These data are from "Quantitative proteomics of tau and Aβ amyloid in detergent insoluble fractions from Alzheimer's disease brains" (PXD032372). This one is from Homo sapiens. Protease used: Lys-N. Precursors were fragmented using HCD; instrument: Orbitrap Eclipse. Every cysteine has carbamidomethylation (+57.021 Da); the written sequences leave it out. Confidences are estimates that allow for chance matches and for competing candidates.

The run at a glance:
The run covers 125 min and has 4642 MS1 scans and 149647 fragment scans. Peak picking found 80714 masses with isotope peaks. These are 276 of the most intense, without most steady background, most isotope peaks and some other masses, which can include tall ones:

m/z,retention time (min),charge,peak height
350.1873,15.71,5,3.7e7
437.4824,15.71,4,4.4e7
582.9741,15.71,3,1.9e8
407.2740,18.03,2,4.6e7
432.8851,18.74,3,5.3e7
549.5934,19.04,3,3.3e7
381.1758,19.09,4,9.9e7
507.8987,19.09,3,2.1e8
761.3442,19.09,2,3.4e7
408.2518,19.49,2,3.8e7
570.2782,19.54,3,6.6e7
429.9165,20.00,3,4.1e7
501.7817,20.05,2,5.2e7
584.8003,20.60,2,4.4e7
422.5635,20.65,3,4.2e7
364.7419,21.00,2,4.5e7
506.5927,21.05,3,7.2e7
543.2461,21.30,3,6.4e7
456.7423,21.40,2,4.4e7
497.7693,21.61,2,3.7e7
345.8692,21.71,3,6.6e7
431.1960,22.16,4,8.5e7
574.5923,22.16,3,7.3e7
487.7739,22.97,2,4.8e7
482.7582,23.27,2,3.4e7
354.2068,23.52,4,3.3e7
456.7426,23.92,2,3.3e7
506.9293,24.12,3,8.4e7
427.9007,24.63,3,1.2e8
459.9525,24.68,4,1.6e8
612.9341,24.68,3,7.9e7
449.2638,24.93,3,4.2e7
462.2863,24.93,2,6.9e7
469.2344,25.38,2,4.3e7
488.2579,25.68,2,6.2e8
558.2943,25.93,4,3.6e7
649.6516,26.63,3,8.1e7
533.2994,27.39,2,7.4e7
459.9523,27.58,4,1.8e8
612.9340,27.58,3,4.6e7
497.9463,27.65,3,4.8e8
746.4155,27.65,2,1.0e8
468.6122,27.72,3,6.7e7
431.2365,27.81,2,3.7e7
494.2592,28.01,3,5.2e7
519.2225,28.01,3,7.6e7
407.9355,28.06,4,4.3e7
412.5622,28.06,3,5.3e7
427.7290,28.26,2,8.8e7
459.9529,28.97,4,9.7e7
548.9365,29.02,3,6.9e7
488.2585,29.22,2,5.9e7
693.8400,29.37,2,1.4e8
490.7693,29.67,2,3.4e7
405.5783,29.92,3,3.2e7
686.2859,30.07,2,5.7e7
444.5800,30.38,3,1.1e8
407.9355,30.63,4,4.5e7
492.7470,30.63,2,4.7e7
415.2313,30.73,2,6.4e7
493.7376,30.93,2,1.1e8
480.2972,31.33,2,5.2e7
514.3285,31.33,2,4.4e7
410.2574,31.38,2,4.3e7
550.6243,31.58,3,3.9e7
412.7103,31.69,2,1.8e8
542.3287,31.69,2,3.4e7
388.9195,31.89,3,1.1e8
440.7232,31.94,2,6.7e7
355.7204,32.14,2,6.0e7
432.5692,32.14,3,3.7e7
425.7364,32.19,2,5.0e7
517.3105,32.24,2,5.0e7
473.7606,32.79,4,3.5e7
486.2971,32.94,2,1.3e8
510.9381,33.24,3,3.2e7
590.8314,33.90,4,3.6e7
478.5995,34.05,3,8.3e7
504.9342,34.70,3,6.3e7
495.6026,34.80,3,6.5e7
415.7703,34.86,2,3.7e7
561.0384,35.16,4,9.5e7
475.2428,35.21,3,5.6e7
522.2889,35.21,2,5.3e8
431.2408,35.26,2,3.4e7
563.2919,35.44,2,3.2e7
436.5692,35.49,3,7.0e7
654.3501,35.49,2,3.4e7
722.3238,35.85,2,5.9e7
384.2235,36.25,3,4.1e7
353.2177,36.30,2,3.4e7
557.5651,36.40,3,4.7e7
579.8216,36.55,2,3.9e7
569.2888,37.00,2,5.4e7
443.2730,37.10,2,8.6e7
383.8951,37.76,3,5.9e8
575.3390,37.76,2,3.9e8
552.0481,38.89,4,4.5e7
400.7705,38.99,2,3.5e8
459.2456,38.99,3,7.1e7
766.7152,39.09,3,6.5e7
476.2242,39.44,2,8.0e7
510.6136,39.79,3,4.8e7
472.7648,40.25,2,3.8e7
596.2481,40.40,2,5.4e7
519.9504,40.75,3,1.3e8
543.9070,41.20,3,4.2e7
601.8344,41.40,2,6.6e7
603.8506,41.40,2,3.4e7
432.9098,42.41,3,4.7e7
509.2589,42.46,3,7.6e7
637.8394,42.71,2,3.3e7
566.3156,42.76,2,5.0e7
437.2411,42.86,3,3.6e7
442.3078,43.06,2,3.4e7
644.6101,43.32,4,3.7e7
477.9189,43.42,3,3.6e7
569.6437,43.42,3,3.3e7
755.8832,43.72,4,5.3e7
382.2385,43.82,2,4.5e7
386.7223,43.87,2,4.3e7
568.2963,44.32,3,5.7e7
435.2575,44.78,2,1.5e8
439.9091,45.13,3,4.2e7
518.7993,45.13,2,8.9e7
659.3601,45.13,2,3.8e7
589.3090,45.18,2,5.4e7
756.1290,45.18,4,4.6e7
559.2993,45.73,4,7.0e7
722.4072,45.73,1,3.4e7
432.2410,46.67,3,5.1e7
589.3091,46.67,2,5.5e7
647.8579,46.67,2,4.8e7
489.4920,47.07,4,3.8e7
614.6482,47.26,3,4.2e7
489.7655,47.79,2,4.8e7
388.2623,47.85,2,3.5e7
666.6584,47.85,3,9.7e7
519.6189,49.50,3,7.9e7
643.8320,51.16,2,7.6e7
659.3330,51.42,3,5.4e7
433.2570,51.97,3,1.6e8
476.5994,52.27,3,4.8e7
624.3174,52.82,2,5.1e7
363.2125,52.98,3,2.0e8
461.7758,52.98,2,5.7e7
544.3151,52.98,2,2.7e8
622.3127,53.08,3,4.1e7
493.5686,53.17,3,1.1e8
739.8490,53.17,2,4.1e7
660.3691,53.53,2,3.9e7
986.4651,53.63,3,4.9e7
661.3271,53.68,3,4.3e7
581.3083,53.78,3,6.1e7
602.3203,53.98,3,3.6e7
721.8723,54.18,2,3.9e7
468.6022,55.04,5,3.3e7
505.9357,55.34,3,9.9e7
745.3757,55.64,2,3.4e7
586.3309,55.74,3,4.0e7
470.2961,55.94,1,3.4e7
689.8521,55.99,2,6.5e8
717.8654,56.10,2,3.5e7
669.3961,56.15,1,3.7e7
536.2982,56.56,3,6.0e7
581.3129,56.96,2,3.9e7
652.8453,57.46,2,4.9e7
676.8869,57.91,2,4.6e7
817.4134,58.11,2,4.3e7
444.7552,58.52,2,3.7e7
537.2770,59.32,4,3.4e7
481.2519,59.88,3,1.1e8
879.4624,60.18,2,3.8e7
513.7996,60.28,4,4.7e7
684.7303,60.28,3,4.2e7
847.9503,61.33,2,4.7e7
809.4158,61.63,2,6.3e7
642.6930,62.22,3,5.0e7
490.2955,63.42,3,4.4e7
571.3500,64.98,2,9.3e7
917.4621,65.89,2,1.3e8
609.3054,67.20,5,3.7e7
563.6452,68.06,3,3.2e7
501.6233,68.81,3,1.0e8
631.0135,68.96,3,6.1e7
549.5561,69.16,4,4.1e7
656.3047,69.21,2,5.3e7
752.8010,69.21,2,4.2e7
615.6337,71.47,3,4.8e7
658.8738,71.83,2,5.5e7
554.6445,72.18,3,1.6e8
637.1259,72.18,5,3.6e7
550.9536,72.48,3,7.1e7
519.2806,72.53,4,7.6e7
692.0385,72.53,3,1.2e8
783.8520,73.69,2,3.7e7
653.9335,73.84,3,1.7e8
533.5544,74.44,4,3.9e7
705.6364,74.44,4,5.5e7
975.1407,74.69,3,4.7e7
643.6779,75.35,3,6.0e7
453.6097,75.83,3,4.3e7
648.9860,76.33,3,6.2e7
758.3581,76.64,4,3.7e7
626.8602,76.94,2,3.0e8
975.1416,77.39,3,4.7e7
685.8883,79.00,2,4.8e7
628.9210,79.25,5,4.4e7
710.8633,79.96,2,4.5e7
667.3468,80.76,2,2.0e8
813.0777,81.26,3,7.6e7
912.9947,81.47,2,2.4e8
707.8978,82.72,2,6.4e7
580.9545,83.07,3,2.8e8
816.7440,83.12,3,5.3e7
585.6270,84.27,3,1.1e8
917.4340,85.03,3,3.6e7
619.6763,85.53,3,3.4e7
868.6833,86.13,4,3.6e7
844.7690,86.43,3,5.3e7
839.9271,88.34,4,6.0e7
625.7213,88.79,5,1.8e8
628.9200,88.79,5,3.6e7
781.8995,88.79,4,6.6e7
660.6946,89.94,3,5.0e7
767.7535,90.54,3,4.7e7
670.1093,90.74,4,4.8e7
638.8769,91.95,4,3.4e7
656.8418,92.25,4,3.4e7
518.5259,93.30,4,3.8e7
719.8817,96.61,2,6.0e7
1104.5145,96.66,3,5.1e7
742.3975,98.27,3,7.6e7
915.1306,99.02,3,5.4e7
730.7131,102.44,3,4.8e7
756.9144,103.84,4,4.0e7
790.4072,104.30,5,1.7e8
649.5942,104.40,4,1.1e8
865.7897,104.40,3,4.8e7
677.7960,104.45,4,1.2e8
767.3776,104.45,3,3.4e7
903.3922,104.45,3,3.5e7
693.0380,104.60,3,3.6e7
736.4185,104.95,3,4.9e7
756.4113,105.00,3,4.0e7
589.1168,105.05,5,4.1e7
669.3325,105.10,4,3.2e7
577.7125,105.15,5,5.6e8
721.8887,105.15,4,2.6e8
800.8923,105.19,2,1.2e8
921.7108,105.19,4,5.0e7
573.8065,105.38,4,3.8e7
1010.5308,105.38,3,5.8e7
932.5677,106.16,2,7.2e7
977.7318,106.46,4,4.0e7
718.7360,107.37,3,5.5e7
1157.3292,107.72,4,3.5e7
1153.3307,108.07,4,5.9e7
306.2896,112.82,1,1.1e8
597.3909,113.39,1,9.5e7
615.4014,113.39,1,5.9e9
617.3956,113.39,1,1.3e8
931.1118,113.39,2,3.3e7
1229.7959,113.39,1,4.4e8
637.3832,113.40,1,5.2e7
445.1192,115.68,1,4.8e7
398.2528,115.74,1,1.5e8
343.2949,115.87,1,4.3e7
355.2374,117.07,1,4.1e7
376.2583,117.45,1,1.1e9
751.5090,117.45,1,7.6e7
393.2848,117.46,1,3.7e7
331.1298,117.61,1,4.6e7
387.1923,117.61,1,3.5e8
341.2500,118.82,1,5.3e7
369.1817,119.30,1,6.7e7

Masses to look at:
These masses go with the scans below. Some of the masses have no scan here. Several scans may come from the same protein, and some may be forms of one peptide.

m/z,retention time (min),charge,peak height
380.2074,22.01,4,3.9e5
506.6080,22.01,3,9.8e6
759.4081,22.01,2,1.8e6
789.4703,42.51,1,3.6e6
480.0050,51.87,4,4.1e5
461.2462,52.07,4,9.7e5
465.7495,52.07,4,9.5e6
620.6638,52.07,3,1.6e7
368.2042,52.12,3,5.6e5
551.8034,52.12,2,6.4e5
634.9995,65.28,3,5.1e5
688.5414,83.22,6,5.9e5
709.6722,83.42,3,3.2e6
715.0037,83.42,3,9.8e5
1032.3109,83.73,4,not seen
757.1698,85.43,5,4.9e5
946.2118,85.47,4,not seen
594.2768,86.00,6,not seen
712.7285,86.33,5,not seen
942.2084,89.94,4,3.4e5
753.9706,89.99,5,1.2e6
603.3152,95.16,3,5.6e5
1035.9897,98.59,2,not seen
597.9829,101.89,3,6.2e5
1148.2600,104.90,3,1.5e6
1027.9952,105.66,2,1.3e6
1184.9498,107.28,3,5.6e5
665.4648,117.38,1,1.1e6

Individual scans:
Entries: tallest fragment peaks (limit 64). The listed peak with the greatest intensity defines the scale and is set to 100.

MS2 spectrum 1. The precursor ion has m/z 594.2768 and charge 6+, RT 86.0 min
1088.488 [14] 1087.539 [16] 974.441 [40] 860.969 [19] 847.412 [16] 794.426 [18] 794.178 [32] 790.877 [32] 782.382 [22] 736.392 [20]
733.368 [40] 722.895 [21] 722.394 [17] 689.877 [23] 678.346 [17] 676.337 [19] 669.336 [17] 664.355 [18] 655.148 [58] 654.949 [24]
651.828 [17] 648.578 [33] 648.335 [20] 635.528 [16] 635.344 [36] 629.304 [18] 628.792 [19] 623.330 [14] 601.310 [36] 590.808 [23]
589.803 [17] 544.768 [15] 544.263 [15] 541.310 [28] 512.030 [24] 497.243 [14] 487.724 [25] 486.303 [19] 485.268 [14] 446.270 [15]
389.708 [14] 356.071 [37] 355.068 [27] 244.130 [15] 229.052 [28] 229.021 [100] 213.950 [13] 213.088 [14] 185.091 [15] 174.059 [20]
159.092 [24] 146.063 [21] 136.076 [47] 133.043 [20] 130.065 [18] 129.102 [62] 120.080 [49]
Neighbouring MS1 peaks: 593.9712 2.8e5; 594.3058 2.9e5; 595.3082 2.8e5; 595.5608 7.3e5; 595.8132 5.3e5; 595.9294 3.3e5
Peak annotations:
y9++: 601.310
y10++: 651.828
y11++: 733.368
y12++: 790.877
y13++: 847.412
b6+: 782.382
b10++: 628.792
imm F: 120.080
imm C(cam): 133.043
imm Y: 136.076
imm W: 159.092
First choice: KRHCAEPFTEYWTCIDYTGQQLFRHCR with an M+1 precursor
Probability correct: 0.90

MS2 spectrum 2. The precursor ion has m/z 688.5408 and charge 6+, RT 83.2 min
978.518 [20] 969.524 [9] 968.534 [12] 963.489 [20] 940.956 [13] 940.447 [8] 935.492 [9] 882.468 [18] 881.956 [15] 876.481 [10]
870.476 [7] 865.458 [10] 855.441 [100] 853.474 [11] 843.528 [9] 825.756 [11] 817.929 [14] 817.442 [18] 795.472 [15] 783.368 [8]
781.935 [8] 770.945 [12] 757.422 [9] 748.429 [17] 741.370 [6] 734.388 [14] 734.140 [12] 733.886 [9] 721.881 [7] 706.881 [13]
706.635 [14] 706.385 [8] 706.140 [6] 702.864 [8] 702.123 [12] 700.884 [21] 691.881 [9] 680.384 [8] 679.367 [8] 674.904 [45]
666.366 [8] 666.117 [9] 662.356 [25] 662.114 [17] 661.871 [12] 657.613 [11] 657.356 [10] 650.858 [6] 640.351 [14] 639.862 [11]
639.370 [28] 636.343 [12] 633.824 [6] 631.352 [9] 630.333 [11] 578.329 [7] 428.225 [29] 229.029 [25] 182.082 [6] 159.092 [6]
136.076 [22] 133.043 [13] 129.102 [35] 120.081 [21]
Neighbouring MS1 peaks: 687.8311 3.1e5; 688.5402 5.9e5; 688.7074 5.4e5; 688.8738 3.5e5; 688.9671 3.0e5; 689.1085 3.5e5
Peak annotations:
y5+: 630.333
y7+: 855.441
y7++: 428.225
y8+: 968.534
y11++: 661.871
b14++: 795.472
b25+++: 935.492
y6-NH3+: 741.370
b3-H2O++: 120.081
b12-NH3++: 674.904
imm C(cam): 133.043
First choice: KAGQVIRIICILSHPIKNTNDANSCQIIIPQNQVNR
Probability correct: 0.60

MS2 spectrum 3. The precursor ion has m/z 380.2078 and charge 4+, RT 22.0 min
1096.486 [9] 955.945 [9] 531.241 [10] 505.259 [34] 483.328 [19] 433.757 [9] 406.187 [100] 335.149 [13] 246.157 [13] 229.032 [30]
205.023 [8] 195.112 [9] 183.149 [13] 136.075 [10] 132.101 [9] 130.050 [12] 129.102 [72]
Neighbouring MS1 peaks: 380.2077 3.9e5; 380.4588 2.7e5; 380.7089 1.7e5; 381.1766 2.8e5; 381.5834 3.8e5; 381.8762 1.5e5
Peak annotations:
y2+: 335.149
y3+: 406.187
y4+: 505.259
b5+: 483.328
b9-H2O++: 433.757
First choice: KVVGVKSEGEVARC
Probability correct: 0.90

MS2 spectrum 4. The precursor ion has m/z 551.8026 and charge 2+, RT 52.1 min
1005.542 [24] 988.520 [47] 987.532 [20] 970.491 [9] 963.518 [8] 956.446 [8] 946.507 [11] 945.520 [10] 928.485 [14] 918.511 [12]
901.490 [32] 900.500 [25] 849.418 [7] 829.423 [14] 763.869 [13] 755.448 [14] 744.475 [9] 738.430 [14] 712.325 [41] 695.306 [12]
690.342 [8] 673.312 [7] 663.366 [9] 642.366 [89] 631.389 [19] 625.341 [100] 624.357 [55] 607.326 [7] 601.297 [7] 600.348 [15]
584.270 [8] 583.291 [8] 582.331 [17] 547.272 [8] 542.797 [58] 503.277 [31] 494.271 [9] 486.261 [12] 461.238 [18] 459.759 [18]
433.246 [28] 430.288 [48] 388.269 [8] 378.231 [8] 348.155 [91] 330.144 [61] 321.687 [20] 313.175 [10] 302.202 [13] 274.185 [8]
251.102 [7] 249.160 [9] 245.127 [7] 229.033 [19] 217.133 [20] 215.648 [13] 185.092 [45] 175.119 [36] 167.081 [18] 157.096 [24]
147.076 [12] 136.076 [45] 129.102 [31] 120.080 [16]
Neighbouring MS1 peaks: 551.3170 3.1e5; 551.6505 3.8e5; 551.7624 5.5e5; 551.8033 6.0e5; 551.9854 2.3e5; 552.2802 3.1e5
Peak annotations:
y1+: 175.119
y2+: 274.185
y3+: 430.288
y5+: 642.366
y5++: 321.687
y6+: 755.448
y6++: 378.231
y7+: 918.511
y7++: 459.759
y8+: 1005.542
y8++: 503.277
b2+: 185.092
b3+: 348.155
b4+: 461.238
b6+: 673.312
b7+: 829.423
b8+: 928.485
y5-H2O+: 624.357
y5-NH3+: 625.341
y5-NH3++: 313.175
y6-NH3+: 738.430
y7-H2O+: 900.500
y7-NH3+: 901.490
y8-H2O+: 987.532
y8-NH3+: 988.520
y8-H2O++: 494.271
b2-H2O+: 167.081
b3-H2O+: 330.144
a2+: 157.096
a4+: 433.246
precursor-H2O++: 542.797
internal-SY: 251.102
imm Y: 136.076
First choice: PSYIPDRVR
Probability correct: 0.99

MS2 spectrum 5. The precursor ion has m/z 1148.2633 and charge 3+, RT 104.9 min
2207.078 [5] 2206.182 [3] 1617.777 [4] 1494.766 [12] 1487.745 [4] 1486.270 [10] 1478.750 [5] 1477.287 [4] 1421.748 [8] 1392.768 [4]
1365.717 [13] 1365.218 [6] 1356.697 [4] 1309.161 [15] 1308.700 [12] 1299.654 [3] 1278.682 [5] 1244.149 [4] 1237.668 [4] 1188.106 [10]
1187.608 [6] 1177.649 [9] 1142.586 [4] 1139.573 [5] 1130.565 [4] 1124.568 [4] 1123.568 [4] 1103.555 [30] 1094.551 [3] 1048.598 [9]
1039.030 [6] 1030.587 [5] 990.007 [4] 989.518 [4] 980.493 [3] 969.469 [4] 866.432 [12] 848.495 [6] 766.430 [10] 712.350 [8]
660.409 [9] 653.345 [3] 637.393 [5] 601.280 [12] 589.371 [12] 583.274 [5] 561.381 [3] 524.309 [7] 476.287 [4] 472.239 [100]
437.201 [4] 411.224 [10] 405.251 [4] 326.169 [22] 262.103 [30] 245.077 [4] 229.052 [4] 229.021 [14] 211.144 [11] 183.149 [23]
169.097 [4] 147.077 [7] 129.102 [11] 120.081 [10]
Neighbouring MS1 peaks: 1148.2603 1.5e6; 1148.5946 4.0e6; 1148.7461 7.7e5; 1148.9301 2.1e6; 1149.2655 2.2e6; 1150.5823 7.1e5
Peak annotations:
y1+: 147.077
y2+: 262.103
y4+: 472.239
y5+: 601.280
y11+: 1237.668
b3+: 405.251
b4+: 476.287
b5+: 589.371
b6+: 660.409
b8+: 848.495
b10+: 1048.598
b11+: 1177.649
b12+: 1278.682
b14+: 1494.766
b18++: 989.518
b19++: 1039.030
b20++: 1103.555
b22++: 1187.608
b23++: 1244.149
b25++: 1365.218
b26++: 1421.748
b27++: 1486.270
y2-NH3+: 245.077
y5-H2O+: 583.274
y20-H2O++: 1124.568
b10-H2O+: 1030.587
b18-H2O++: 980.493
b20-H2O++: 1094.551
b24-H2O++: 1299.654
b25-NH3++: 1356.697
b27-H2O++: 1477.287
precursor-NH3+++: 1142.586
internal-PA: 169.097
internal-PI-CO: 183.149
internal-PI: 211.144
internal-VEP: 326.169
internal-EPAL: 411.224
internal-PALEL: 524.309
internal-PALELL: 637.393
internal-PEKEVE: 712.350
b22++ 13C: 1188.106
b25++ 13C: 1365.717
First choice: KYIAIASTTVETTDPEKEVEPALELLEPIDQ
Probability correct: 0.99

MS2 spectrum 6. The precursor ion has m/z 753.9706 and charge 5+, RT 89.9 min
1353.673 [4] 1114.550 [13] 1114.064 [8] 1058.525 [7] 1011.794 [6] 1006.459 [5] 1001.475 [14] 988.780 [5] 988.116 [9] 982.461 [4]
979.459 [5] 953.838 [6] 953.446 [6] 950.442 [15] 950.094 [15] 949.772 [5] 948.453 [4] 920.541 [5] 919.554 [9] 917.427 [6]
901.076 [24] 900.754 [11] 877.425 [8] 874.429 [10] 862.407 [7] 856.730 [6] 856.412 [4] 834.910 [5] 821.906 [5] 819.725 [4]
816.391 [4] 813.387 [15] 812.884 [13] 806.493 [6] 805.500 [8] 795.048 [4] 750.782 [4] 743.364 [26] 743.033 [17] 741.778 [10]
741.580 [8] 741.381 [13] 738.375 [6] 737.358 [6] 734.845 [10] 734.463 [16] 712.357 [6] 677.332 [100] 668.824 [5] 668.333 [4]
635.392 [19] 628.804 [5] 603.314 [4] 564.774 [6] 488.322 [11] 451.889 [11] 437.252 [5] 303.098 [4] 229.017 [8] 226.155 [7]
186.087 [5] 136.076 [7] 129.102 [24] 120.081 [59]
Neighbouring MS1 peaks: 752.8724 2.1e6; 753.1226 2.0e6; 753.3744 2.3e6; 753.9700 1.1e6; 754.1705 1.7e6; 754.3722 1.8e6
Peak annotations:
y3+: 437.252
y9++: 564.774
y10++: 628.804
y11+: 1353.673
y11++: 677.332
y11+++: 451.889
y12++: 734.845
y14++: 812.884
y15++: 877.425
y17++: 1001.475
y19++: 1114.064
y19+++: 743.033
y22+++: 862.407
y23+++: 900.754
y24+++: 949.772
b4+: 488.322
b5+: 635.392
b6+: 734.463
b7+: 805.500
b8+: 919.554
y11-H2O++: 668.333
y11-NH3++: 668.824
b15-NH3++: 874.429
internal-AN: 186.087
internal-PK: 226.155
internal-PKTFE: 603.314
imm F: 120.081
imm Y: 136.076
y19+++ 13C: 743.364
y14++ 13C: 813.387
First choice: KFLVFVANFDENDPKTFEGVDPQTTSMRDVYR
Probability correct: 0.99

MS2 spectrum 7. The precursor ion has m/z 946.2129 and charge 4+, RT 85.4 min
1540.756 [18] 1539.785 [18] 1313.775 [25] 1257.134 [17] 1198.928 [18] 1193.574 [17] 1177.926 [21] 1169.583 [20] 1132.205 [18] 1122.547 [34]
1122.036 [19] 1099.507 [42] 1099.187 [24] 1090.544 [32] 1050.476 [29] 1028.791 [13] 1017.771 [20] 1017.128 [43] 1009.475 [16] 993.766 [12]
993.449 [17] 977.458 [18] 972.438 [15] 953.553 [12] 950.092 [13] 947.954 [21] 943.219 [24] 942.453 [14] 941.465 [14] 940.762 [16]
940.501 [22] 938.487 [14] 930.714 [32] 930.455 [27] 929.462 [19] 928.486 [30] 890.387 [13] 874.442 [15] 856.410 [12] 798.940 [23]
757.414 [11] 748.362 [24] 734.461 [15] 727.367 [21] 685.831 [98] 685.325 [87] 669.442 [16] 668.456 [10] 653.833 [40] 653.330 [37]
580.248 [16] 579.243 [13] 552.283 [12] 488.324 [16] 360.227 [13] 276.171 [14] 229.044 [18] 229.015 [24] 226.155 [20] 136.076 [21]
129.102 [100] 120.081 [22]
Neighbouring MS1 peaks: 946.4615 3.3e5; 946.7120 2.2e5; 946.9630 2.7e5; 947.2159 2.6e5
Compared with scan 6, the neutral mass is about 16.01 Da heavier. The peaks in common include that scan's b4+ and b6+. Moved by the same mass, divided by the ion's charge: that scan's y11++ to 685.325, y17++ to 1009.475, y19+++ to 748.362.
Peak annotations:
y4+: 552.283
y7+: 942.453
y11++: 685.325
y17++: 1009.475
y19++: 1122.036
y19+++: 748.362
b2+: 276.171
b4+: 488.324
b6+: 734.461
y11-CH4SO++: 653.330
b15-NH3++: 874.442
imm F: 120.081
imm Y: 136.076
y11-CH4SO++ 13C: 653.833
y11++ 13C: 685.831
y19++ 13C: 1122.547
First choice: KFLVFVANFDENDPKTFEGVDPQTTSM[Oxidation]RDVYR
Probability correct: 0.90

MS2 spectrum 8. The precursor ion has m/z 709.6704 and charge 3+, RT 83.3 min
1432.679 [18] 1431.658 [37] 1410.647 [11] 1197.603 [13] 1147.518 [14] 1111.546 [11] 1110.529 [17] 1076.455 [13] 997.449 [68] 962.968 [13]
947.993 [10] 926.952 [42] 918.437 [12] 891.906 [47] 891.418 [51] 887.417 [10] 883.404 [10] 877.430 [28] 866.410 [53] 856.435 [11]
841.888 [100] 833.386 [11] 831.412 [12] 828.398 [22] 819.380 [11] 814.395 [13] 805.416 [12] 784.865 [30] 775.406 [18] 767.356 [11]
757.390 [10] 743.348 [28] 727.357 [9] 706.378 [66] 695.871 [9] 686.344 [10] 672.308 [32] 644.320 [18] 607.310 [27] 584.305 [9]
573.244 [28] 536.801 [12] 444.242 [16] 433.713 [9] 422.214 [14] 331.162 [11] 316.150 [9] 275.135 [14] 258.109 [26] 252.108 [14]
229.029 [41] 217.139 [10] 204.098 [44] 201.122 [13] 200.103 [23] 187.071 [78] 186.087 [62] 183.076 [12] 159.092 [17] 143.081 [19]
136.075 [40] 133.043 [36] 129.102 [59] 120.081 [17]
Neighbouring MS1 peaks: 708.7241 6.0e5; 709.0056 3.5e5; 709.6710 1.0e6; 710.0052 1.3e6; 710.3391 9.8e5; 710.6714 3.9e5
Peak annotations:
y2+: 204.098
y3+: 275.135
b3+: 331.162
b4+: 444.242
b5+: 607.310
b6+: 706.378
b7+: 866.410
b7++: 433.713
b8+: 997.449
b9+: 1110.529
b12+: 1431.658
b13++: 784.865
b14++: 841.888
b15++: 891.418
b16++: 926.952
y2-H2O+: 186.087
y2-NH3+: 187.071
y3-NH3+: 258.109
b11-NH3++: 672.308
b14-NH3++: 833.386
b16-NH3++: 918.437
internal-AA: 143.081
internal-AQ: 200.103
internal-IS: 201.122
internal-HN: 252.108
internal-SDI: 316.150
internal-AHNV: 422.214
imm C(cam): 133.043
imm Y: 136.075
First choice: KSDIYVCMISYAHNVAAQG
Probability correct: 0.99

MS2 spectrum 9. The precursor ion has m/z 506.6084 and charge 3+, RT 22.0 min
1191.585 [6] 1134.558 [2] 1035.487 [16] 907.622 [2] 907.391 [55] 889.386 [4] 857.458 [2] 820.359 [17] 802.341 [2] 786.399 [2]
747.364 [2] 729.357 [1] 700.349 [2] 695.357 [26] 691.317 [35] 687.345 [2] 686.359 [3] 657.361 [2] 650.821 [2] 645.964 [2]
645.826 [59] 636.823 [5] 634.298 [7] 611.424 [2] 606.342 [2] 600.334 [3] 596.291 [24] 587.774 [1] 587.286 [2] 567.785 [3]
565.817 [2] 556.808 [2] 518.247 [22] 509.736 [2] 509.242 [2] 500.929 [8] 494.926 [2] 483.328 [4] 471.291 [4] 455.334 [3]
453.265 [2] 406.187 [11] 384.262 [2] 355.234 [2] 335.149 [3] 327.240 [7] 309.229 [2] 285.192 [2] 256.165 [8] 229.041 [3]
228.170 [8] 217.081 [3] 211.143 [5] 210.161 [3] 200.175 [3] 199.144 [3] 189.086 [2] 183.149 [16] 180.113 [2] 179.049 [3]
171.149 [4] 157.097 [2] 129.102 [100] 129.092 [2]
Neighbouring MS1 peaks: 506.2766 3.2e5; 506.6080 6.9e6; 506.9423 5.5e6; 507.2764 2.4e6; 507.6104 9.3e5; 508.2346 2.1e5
The same neutral mass as scan 3, at another charge and at about the same time. Recurring here: scan 3's b5+, y2+ and y3+.
Peak annotations:
y1+: 179.049
y2+: 335.149
y3+: 406.187
y5+: 634.298
y6+: 691.317
y7+: 820.359
y8+: 907.391
y9+: 1035.487
y9++: 518.247
y10+: 1134.558
y10++: 567.785
y11+: 1191.585
y11++: 596.291
y12++: 645.826
y13++: 695.357
b2+: 228.170
b3+: 327.240
b4+: 384.262
b5+: 483.328
b6+: 611.424
y7-H2O+: 802.341
y8-H2O+: 889.386
y9-H2O++: 509.242
y9-NH3++: 509.736
y11-H2O++: 587.286
y11-NH3++: 587.774
y12-H2O++: 636.823
y13-H2O++: 686.359
b2-H2O+: 210.161
b2-NH3+: 211.143
b3-H2O+: 309.229
a2+: 200.175
a5+: 455.334
precursor-NH3+++: 500.929
internal-VG-CO: 129.102
internal-VG: 157.097
internal-VV-CO: 171.149
internal-SE-CO: 189.086
internal-VV: 199.144
internal-SE: 217.081
internal-VVG: 256.165
internal-GVK: 285.192
internal-VVGV: 355.234
First choice: KVVGVKSEGEVARC
Probability correct: 0.99

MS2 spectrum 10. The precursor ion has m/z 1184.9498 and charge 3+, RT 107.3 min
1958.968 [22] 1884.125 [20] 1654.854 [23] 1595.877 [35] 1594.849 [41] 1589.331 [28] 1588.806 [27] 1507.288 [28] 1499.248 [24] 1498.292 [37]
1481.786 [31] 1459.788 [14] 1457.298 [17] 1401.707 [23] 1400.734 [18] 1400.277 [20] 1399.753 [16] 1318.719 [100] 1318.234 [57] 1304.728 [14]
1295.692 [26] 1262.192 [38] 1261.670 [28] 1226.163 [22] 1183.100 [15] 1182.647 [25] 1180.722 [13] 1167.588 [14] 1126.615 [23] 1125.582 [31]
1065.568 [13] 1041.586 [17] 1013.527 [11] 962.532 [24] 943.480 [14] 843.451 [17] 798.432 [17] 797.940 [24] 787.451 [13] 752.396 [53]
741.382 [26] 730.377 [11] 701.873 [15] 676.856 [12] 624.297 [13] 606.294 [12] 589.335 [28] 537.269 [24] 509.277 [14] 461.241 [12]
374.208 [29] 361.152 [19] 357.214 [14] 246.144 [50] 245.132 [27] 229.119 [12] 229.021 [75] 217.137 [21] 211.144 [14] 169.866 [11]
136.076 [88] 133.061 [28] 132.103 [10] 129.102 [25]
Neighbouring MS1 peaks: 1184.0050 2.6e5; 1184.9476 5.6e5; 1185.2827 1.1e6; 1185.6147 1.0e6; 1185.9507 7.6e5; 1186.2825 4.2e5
Peak annotations:
y1+: 133.061
y2+: 246.144
y18+: 1958.968
b5+: 589.335
b6+: 752.396
b8+: 962.532
b9+: 1125.582
b11+: 1295.692
b12++: 676.856
b13+: 1481.786
b13++: 741.382
b14+: 1594.849
b14++: 797.940
b21++: 1182.647
b22++: 1226.163
b23++: 1261.670
b24++: 1318.234
b25++: 1399.753
b28++: 1507.288
b29++: 1588.806
y2-NH3+: 229.119
b28-H2O++: 1498.292
internal-PL: 211.144
internal-ML-CO: 217.137
internal-ML: 245.132
internal-PYL: 374.208
internal-SPYL: 461.241
internal-PYLY: 537.269
imm Y: 136.076
First choice: KSPYLYPLYGLGELPQGFARLSAIYGGTYMLN
Probability correct: 0.99

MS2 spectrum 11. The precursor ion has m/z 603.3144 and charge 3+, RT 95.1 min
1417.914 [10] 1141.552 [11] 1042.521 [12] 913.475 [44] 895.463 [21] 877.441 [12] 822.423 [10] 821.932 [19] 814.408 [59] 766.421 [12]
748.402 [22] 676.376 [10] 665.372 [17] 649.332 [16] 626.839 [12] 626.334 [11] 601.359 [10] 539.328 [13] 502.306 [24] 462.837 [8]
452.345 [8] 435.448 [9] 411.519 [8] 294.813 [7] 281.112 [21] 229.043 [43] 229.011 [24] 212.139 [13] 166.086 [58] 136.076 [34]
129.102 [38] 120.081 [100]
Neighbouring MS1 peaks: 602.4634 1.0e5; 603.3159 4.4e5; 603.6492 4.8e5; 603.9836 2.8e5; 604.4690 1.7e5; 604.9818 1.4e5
Peak annotations:
y1+: 166.086
y2+: 281.112
y6+: 814.408
y7+: 913.475
y8+: 1042.521
b4+: 502.306
b5+: 665.372
b6+: 766.421
b7+: 895.463
b10++: 626.334
b13++: 821.932
b2-CH4SO+: 212.139
b6-H2O+: 748.402
b7-H2O+: 877.441
imm F: 120.081
imm Y: 136.076
b10++ 13C: 626.839
First choice: KM[Oxidation]LLYTEVTRYLDF
Probability correct: 0.99

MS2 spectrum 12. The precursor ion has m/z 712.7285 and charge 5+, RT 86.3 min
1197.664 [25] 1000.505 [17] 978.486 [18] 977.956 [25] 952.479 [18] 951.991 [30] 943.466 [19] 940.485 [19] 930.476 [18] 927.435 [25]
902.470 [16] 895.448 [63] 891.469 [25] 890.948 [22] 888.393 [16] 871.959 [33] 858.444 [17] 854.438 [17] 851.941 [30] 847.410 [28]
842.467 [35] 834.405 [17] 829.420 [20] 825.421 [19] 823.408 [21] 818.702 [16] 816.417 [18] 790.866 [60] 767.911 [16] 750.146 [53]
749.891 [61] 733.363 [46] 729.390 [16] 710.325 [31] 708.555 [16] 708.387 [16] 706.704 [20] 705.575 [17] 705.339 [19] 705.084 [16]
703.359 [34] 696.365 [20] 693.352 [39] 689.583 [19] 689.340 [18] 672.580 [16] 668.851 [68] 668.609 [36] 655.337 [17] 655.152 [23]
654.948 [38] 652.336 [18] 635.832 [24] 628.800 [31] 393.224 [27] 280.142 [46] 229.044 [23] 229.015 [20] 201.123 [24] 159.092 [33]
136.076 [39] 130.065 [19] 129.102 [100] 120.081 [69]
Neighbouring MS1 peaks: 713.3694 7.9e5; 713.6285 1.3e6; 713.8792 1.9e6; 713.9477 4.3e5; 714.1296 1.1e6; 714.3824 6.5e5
Peak annotations:
y11++: 733.363
y12++: 790.866
y13++: 847.410
y14++: 927.435
y15++: 977.956
b10++: 628.800
b11++: 710.325
imm F: 120.081
imm Y: 136.076
imm W: 159.092
First choice: KRHCAEPFTEYWTCIDYTGQQLFRHCR
Probability correct: 0.90

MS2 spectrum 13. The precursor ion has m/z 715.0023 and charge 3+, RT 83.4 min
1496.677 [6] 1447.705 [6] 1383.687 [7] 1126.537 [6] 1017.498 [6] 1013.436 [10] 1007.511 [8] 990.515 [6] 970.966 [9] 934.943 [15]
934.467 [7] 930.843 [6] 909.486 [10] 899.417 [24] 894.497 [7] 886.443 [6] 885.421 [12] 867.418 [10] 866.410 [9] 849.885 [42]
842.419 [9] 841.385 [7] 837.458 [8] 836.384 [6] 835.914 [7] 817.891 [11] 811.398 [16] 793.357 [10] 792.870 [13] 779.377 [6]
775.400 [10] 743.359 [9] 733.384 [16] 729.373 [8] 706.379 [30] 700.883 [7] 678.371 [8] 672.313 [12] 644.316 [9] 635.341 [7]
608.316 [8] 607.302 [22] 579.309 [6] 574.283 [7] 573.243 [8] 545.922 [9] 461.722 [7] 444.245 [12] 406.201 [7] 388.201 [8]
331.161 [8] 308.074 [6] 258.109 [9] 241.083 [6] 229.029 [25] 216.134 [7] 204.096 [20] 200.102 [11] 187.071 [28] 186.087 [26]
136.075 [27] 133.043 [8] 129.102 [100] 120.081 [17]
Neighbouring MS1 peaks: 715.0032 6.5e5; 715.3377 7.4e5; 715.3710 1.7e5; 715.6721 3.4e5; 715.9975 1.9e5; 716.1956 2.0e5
Against scan 8, this peptide measures about 16.00 Da heavier. Shared peaks include scan 8's b3+, b4+, b5+, b6+, b7+ and y2+. Moved by the same mass, divided by the ion's charge: that scan's b8+ to 1013.436, b9+ to 1126.537, b13++ to 792.870, b14++ to 849.885, b15++ to 899.417.
Peak annotations:
y2+: 204.096
b2+: 216.134
b3+: 331.161
b4+: 444.245
b5+: 607.302
b6+: 706.379
b7+: 866.410
b8+: 1013.436
b9+: 1126.537
b13++: 792.870
b14++: 849.885
b15++: 899.417
b16++: 934.943
y2-H2O+: 186.087
y2-NH3+: 187.071
y3-NH3+: 258.109
imm C(cam): 133.043
imm Y: 136.075
First choice: KSDIYVCM[Oxidation]ISYAHNVAAQG
Probability correct: 0.99

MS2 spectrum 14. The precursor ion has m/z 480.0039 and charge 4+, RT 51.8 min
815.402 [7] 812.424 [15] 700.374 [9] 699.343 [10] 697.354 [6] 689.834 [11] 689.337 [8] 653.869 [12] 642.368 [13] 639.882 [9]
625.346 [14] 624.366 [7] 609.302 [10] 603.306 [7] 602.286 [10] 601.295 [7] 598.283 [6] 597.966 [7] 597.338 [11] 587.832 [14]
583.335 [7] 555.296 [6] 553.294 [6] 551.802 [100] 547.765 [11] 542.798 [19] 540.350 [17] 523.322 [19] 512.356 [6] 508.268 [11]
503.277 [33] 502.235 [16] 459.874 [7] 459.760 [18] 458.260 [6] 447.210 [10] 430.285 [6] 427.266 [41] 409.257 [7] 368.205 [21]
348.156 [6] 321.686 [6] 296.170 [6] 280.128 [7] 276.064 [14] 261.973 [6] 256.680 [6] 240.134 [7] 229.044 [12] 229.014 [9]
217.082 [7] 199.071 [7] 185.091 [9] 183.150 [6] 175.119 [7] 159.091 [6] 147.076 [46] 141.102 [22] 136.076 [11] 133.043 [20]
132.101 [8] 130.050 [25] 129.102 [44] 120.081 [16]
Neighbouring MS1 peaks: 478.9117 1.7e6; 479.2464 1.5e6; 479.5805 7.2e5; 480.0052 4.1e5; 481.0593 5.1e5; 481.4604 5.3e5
Peak annotations: none
First choice: no peptide assigned

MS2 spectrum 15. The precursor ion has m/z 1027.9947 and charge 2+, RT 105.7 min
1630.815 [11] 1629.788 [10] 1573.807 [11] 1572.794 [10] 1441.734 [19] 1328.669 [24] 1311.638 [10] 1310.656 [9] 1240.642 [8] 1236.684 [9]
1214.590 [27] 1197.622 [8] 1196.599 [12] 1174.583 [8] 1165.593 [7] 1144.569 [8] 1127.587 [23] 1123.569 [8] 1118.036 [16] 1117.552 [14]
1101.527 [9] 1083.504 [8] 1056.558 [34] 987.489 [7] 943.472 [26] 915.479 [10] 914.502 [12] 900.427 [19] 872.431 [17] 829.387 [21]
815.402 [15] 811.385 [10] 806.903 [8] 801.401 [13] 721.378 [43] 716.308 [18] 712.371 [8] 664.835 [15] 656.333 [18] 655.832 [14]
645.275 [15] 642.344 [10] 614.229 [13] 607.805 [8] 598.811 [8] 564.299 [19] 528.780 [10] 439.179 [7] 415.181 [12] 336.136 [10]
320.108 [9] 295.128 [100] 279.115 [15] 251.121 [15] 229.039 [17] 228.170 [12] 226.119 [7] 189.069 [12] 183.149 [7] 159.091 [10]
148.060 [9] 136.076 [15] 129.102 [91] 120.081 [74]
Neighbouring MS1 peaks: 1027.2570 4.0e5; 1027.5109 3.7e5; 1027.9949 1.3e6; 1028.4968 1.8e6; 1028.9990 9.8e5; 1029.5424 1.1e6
Peak annotations:
y1+: 148.060
y2+: 295.128
y5+: 614.229
b2+: 228.170
b6+: 642.344
b8+: 872.431
b9+: 943.472
b10+: 1056.558
b10++: 528.780
b11+: 1127.587
b11++: 564.299
b12++: 607.805
b13+: 1328.669
b13++: 664.835
b14+: 1441.734
b14++: 721.378
b15+: 1572.794
b16+: 1629.788
b16++: 815.402
b12-H2O+: 1196.599
b12-H2O++: 598.811
b13-H2O+: 1310.656
b13-NH3+: 1311.638
b13-H2O++: 655.832
b13-NH3++: 656.333
b14-H2O++: 712.371
b16-NH3++: 806.903
a9+: 915.479
internal-MG: 189.069
internal-MF-CO: 251.121
internal-MF: 279.115
internal-MGM: 320.108
internal-GMF: 336.136
internal-PSTE: 415.181
internal-PSTETE: 645.275
imm F: 120.081
b15+ 13C: 1573.807
First choice: KVPSTETEALASNLMGMFE
Probability correct: 0.99

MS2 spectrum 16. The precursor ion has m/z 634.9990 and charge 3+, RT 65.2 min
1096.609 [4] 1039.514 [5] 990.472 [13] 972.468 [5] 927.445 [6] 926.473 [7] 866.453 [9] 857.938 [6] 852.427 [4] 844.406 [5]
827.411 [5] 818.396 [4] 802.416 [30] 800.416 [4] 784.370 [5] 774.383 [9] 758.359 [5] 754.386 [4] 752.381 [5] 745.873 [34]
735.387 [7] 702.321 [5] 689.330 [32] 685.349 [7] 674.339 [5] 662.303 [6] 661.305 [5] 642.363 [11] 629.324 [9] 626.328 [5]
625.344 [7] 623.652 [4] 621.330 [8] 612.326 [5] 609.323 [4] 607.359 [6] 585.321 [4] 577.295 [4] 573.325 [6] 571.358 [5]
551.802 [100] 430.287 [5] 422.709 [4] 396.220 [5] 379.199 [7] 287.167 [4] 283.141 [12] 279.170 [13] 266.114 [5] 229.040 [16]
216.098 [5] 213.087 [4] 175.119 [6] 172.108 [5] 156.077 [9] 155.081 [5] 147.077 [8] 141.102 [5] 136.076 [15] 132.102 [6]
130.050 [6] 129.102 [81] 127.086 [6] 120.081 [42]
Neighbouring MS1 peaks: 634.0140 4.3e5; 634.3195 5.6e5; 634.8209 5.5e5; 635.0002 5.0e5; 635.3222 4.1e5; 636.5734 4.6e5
Relative to scan 4, this peptide measures about 800.38 Da heavier. Recurring here: that scan's y1+, y3+ and y5+.
Peak annotations:
y1+: 175.119
y3+: 430.287
y5+: 642.363
y9++: 551.802
y10++: 609.323
y11++: 689.330
y12++: 745.873
y13++: 802.416
y14++: 866.453
b1+: 172.108
y5-NH3+: 625.344
y14-NH3++: 857.938
b2-NH3+: 283.141
b3-NH3+: 396.220
b6-NH3+: 784.370
precursor-NH3+++: 629.324
internal-DP: 213.087
imm Y: 136.076
First choice: [Carbamyl]-KQLICDPSYIPDRVR
Probability correct: 0.80
Lower-ranked matches: K[Carbamyl]QLICDPSYIPDRVR, probability 0.10

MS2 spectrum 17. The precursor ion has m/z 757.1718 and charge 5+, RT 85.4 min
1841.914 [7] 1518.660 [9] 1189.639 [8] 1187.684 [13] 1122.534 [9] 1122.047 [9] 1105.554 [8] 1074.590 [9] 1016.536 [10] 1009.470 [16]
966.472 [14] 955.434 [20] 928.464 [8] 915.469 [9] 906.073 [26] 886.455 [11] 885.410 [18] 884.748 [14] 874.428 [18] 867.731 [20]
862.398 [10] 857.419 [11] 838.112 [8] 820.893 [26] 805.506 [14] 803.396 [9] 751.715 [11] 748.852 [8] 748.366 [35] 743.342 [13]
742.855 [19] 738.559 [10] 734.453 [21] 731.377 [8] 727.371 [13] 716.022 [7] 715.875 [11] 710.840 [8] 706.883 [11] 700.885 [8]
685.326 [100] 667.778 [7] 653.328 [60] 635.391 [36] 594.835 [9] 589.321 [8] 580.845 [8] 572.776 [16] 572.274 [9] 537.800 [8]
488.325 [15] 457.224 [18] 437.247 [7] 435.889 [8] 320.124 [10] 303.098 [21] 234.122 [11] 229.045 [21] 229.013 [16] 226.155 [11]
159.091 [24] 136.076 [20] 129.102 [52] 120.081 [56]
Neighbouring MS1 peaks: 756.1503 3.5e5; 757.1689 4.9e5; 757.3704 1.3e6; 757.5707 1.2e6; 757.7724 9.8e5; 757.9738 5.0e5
The same neutral mass as scan 7, at another charge and at about the same time. Shared peaks include that scan's b4+, b6+, y11++, y17++, y19++ and y19+++.
Peak annotations:
y3+: 437.247
y9++: 572.776
y11++: 685.326
y11+++: 457.224
y12++: 742.855
y14++: 820.893
y15++: 885.410
y17++: 1009.470
y18+++: 716.022
y19++: 1122.047
y19+++: 748.366
y22+++: 867.731
y23+++: 906.073
b4+: 488.325
b5+: 635.391
b6+: 734.453
b7+: 805.506
y11-CH4SO++: 653.328
b15-NH3++: 874.428
internal-PK: 226.155
imm F: 120.081
imm Y: 136.076
First choice: KFLVFVANFDENDPKTFEGVDPQTTSM[Oxidation]RDVYR
Probability correct: 0.90

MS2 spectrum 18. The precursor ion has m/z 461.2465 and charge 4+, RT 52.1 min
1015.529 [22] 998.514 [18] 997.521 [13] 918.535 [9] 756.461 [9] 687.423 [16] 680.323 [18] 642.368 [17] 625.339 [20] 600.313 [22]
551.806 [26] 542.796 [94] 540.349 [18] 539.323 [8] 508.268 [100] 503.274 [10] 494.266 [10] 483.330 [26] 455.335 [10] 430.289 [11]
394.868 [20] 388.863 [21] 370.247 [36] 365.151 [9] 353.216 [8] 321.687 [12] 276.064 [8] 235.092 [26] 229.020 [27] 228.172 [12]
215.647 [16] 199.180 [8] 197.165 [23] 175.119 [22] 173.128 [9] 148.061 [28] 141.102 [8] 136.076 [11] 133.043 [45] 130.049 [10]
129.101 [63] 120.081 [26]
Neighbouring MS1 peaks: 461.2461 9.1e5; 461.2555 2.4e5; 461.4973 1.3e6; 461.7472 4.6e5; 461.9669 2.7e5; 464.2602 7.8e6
Peak annotations: none
First choice: none found

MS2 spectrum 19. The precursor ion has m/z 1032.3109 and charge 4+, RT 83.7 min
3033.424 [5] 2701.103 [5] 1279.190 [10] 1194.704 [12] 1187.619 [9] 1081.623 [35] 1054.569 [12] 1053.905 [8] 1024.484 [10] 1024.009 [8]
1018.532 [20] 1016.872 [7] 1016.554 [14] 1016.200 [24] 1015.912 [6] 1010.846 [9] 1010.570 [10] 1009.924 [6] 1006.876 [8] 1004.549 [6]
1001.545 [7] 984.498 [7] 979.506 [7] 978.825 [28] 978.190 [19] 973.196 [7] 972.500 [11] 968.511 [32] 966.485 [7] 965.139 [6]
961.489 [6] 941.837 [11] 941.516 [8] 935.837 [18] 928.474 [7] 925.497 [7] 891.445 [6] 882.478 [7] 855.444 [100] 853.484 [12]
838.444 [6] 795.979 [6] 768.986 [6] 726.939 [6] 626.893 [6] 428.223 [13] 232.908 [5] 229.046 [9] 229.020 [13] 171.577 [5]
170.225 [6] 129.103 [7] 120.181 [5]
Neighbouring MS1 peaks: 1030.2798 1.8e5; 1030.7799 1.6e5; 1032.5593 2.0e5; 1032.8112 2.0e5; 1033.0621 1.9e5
Peak annotations:
y7+: 855.444
y7++: 428.223
y8+: 968.511
y9+: 1081.623
y10+: 1194.704
b11++: 626.893
b13++: 726.939
b23++: 1279.190
b26+++: 978.190
First choice: KAGQVIRIICILSHPIKNTNDANSCQIIIPQNQVNR
Probability correct: 0.60

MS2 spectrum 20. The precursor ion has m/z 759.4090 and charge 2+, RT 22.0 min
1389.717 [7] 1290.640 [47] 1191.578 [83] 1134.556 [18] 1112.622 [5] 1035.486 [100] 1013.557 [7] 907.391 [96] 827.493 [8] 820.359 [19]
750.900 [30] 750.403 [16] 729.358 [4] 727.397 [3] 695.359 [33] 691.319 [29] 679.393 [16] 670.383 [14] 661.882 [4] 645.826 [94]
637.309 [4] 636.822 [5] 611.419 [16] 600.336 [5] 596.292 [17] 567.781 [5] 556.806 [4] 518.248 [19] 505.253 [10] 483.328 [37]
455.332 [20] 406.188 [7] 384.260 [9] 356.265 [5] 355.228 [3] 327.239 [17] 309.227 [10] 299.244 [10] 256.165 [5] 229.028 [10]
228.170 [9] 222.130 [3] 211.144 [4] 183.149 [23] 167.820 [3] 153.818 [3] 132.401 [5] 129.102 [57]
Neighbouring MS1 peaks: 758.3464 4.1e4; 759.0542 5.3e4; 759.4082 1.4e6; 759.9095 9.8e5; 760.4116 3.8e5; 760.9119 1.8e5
The same neutral mass as scan 9, in a different charge state and at about the same time. The peaks in common include that scan's y9+, y9++, y10+, y10++, y11+, y11++, y12++ and y13++.
Peak annotations:
y3+: 406.188
y4+: 505.253
y6+: 691.319
y7+: 820.359
y8+: 907.391
y9+: 1035.486
y9++: 518.248
y10+: 1134.556
y10++: 567.781
y11+: 1191.578
y11++: 596.292
y12+: 1290.640
y12++: 645.826
y13+: 1389.717
y13++: 695.359
b2+: 228.170
b3+: 327.239
b4+: 384.260
b5+: 483.328
b6+: 611.419
b8+: 827.493
b10+: 1013.557
b11+: 1112.622
b13++: 670.383
y12-H2O++: 636.822
y12-NH3++: 637.309
b2-NH3+: 211.144
b3-H2O+: 309.227
a3+: 299.244
a4+: 356.265
a5+: 455.332
precursor-H2O++: 750.403
precursor-NH3++: 750.900
internal-VVG: 256.165
First choice: KVVGVKSEGEVARC
Probability correct: 0.99

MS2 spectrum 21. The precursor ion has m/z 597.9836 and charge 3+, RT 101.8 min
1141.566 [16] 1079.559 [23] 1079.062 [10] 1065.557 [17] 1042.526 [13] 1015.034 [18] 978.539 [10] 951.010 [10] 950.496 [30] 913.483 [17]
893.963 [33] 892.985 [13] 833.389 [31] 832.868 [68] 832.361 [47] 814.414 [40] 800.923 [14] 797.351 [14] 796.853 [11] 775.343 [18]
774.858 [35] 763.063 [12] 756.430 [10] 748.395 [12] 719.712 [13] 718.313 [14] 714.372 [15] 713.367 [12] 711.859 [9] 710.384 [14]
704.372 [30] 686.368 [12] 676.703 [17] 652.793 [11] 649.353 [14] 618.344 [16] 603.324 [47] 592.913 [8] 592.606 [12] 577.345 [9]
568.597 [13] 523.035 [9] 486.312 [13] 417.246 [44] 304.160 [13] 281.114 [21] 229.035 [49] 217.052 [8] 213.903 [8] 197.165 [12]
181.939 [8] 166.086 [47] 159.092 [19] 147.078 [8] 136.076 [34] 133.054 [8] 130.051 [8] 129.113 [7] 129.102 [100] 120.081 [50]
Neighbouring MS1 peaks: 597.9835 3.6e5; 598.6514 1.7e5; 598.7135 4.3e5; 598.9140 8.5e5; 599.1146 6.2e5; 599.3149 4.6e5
Against scan 11, the neutral mass is about 15.99 Da lighter. Shared peaks include that scan's y1+, y2+, y6+, y7+ and y8+. Shifted by that mass, divided by the ion's charge: scan 11's b4+ to 486.312, b10++ to 618.344.
Peak annotations:
y1+: 166.086
y2+: 281.114
y5+: 713.367
y6+: 814.414
y7+: 913.483
y8+: 1042.526
b4+: 486.312
b8+: 978.539
b10++: 618.344
b12++: 756.430
imm F: 120.081
imm R: 129.113
imm Y: 136.076
First choice: KMLLYTEVTRYLDF
Probability correct: 0.99

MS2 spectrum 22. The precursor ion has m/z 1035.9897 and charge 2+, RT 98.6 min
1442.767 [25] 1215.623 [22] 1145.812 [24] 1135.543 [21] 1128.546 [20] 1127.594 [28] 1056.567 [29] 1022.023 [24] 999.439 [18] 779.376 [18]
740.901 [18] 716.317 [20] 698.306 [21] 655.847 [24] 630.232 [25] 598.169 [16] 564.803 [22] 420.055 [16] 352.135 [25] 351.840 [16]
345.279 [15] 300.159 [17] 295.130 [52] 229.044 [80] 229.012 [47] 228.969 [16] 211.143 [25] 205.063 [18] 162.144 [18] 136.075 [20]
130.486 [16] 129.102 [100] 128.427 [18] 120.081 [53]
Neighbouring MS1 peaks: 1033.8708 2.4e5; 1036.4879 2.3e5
Peak annotations:
y2+: 295.130
y5+: 630.232
b10+: 1056.567
b11+: 1127.594
y11-CH4SO+: 1135.543
b2-NH3+: 211.143
imm F: 120.081
First choice: KVPSTETEALASNLM[Oxidation]GMFE
Probability correct: 0.35
Lower-ranked matches: KVPSTETEALASNLMGM[Oxidation]FE, probability 0.25

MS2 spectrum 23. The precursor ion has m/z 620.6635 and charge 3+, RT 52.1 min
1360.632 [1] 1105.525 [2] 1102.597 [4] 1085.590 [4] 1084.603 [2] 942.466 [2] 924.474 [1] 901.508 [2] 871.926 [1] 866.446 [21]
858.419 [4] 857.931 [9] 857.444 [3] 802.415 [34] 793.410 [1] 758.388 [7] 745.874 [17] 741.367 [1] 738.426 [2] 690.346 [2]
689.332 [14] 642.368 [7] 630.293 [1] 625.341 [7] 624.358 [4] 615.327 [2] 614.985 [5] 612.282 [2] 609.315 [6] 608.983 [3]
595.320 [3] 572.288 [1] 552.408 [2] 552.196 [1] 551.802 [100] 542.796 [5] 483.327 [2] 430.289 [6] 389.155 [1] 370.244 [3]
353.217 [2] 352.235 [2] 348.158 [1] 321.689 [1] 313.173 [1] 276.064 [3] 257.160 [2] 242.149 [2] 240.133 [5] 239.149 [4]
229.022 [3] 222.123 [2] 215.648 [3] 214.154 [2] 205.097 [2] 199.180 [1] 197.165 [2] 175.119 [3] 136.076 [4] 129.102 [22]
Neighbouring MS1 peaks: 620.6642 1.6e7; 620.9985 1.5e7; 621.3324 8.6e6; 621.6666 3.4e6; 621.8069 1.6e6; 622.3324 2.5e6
Compared with scan 4, the neutral mass is about 757.38 Da heavier. The peaks in common include that scan's y1+, y3+, y5+ and y5++. Shifted by that mass: that scan's b2+ to 942.466 (b8+ here), b3+ to 1105.525 (b9+ here).
Peak annotations:
y1+: 175.119
y3+: 430.289
y3++: 215.648
y5+: 642.368
y5++: 321.689
y9+: 1102.597
y9++: 551.802
y10++: 609.315
y11++: 689.332
y12++: 745.874
y13++: 802.415
y14++: 866.446
b2+: 257.160
b3+: 370.244
b4+: 483.327
b6+: 758.388
b8+: 942.466
b9+: 1105.525
y5-H2O+: 624.358
y6-NH3+: 738.426
y9-H2O++: 542.796
y11-NH3+: 1360.632
y13-H2O++: 793.410
y14-H2O++: 857.444
y14-NH3++: 857.931
b2-H2O+: 239.149
b2-NH3+: 240.133
b3-H2O+: 352.235
b3-NH3+: 353.217
b5-H2O+: 625.341
b5-H2O++: 313.173
b6-NH3+: 741.367
precursor-NH3+++: 614.985
internal-QL-CO: 214.154
internal-QL: 242.149
internal-CD: 276.064
internal-PSY: 348.158
imm Y: 136.076
First choice: KQLICDPSYIPDRVR
Probability correct: 0.99

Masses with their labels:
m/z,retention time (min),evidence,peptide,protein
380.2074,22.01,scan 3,KVVGVKSEGEVARC,GDI1
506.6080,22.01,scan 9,KVVGVKSEGEVARC,GDI1
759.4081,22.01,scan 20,KVVGVKSEGEVARC,GDI1
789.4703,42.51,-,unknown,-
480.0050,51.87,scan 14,unknown,-
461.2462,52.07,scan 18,unknown,-
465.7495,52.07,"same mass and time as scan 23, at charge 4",KQLICDPSYIPDRVR,GDI1
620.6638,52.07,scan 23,KQLICDPSYIPDRVR,GDI1
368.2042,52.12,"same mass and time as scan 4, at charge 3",PSYIPDRVR,GDI1
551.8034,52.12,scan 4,PSYIPDRVR,GDI1
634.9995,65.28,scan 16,[Carbamyl]-KQLICDPSYIPDRVR (site uncertain),GDI1
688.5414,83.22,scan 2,KAGQVIRIICILSHPIKNTNDANSCQIIIPQNQVNR (uncertain),"GDI1, if the peptide is right"
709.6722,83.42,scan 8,KSDIYVCMISYAHNVAAQG,GDI1
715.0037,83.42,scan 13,KSDIYVCM[Oxidation]ISYAHNVAAQG,GDI1
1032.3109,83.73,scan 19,KAGQVIRIICILSHPIKNTNDANSCQIIIPQNQVNR (uncertain),"GDI1, if the peptide is right"
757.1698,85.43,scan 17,KFLVFVANFDENDPKTFEGVDPQTTSM[Oxidation]RDVYR,GDI1
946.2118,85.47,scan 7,KFLVFVANFDENDPKTFEGVDPQTTSM[Oxidation]RDVYR,GDI1
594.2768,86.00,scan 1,KRHCAEPFTEYWTCIDYTGQQLFRHCR with an M+1 precursor,NDUFA8
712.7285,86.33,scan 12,KRHCAEPFTEYWTCIDYTGQQLFRHCR,NDUFA8
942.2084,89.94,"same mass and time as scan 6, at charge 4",KFLVFVANFDENDPKTFEGVDPQTTSMRDVYR,GDI1
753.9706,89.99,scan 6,KFLVFVANFDENDPKTFEGVDPQTTSMRDVYR,GDI1
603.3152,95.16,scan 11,KM[Oxidation]LLYTEVTRYLDF,GDI1 (or a close relative)
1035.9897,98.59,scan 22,KVPSTETEALASNLM[Oxidation]GMFE (only a guess),"GDI1, if the peptide is right"
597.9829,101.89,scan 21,KMLLYTEVTRYLDF,GDI1 (or a close relative)
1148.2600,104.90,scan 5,KYIAIASTTVETTDPEKEVEPALELLEPIDQ,GDI1
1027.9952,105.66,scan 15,KVPSTETEALASNLMGMFE,GDI1
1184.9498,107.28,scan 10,KSPYLYPLYGLGELPQGFARLSAIYGGTYMLN,GDI1 (or a close relative)
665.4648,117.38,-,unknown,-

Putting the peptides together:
- Scans 3, 4, 5, 6, 7, 8, 9, 10, 11, 13, 15, 16, 17, 20, 21 and 23: 9 peptides of Rab GDP dissociation inhibitor alpha (GDI1, P31150). These scans cover residues 89-102, 118-136, 142-173, 221-252, 264-292 and 329-378 of its 447 residues. 2 of the peptides could also come from a close relative. Scans 2, 19 and 22 may belong here too.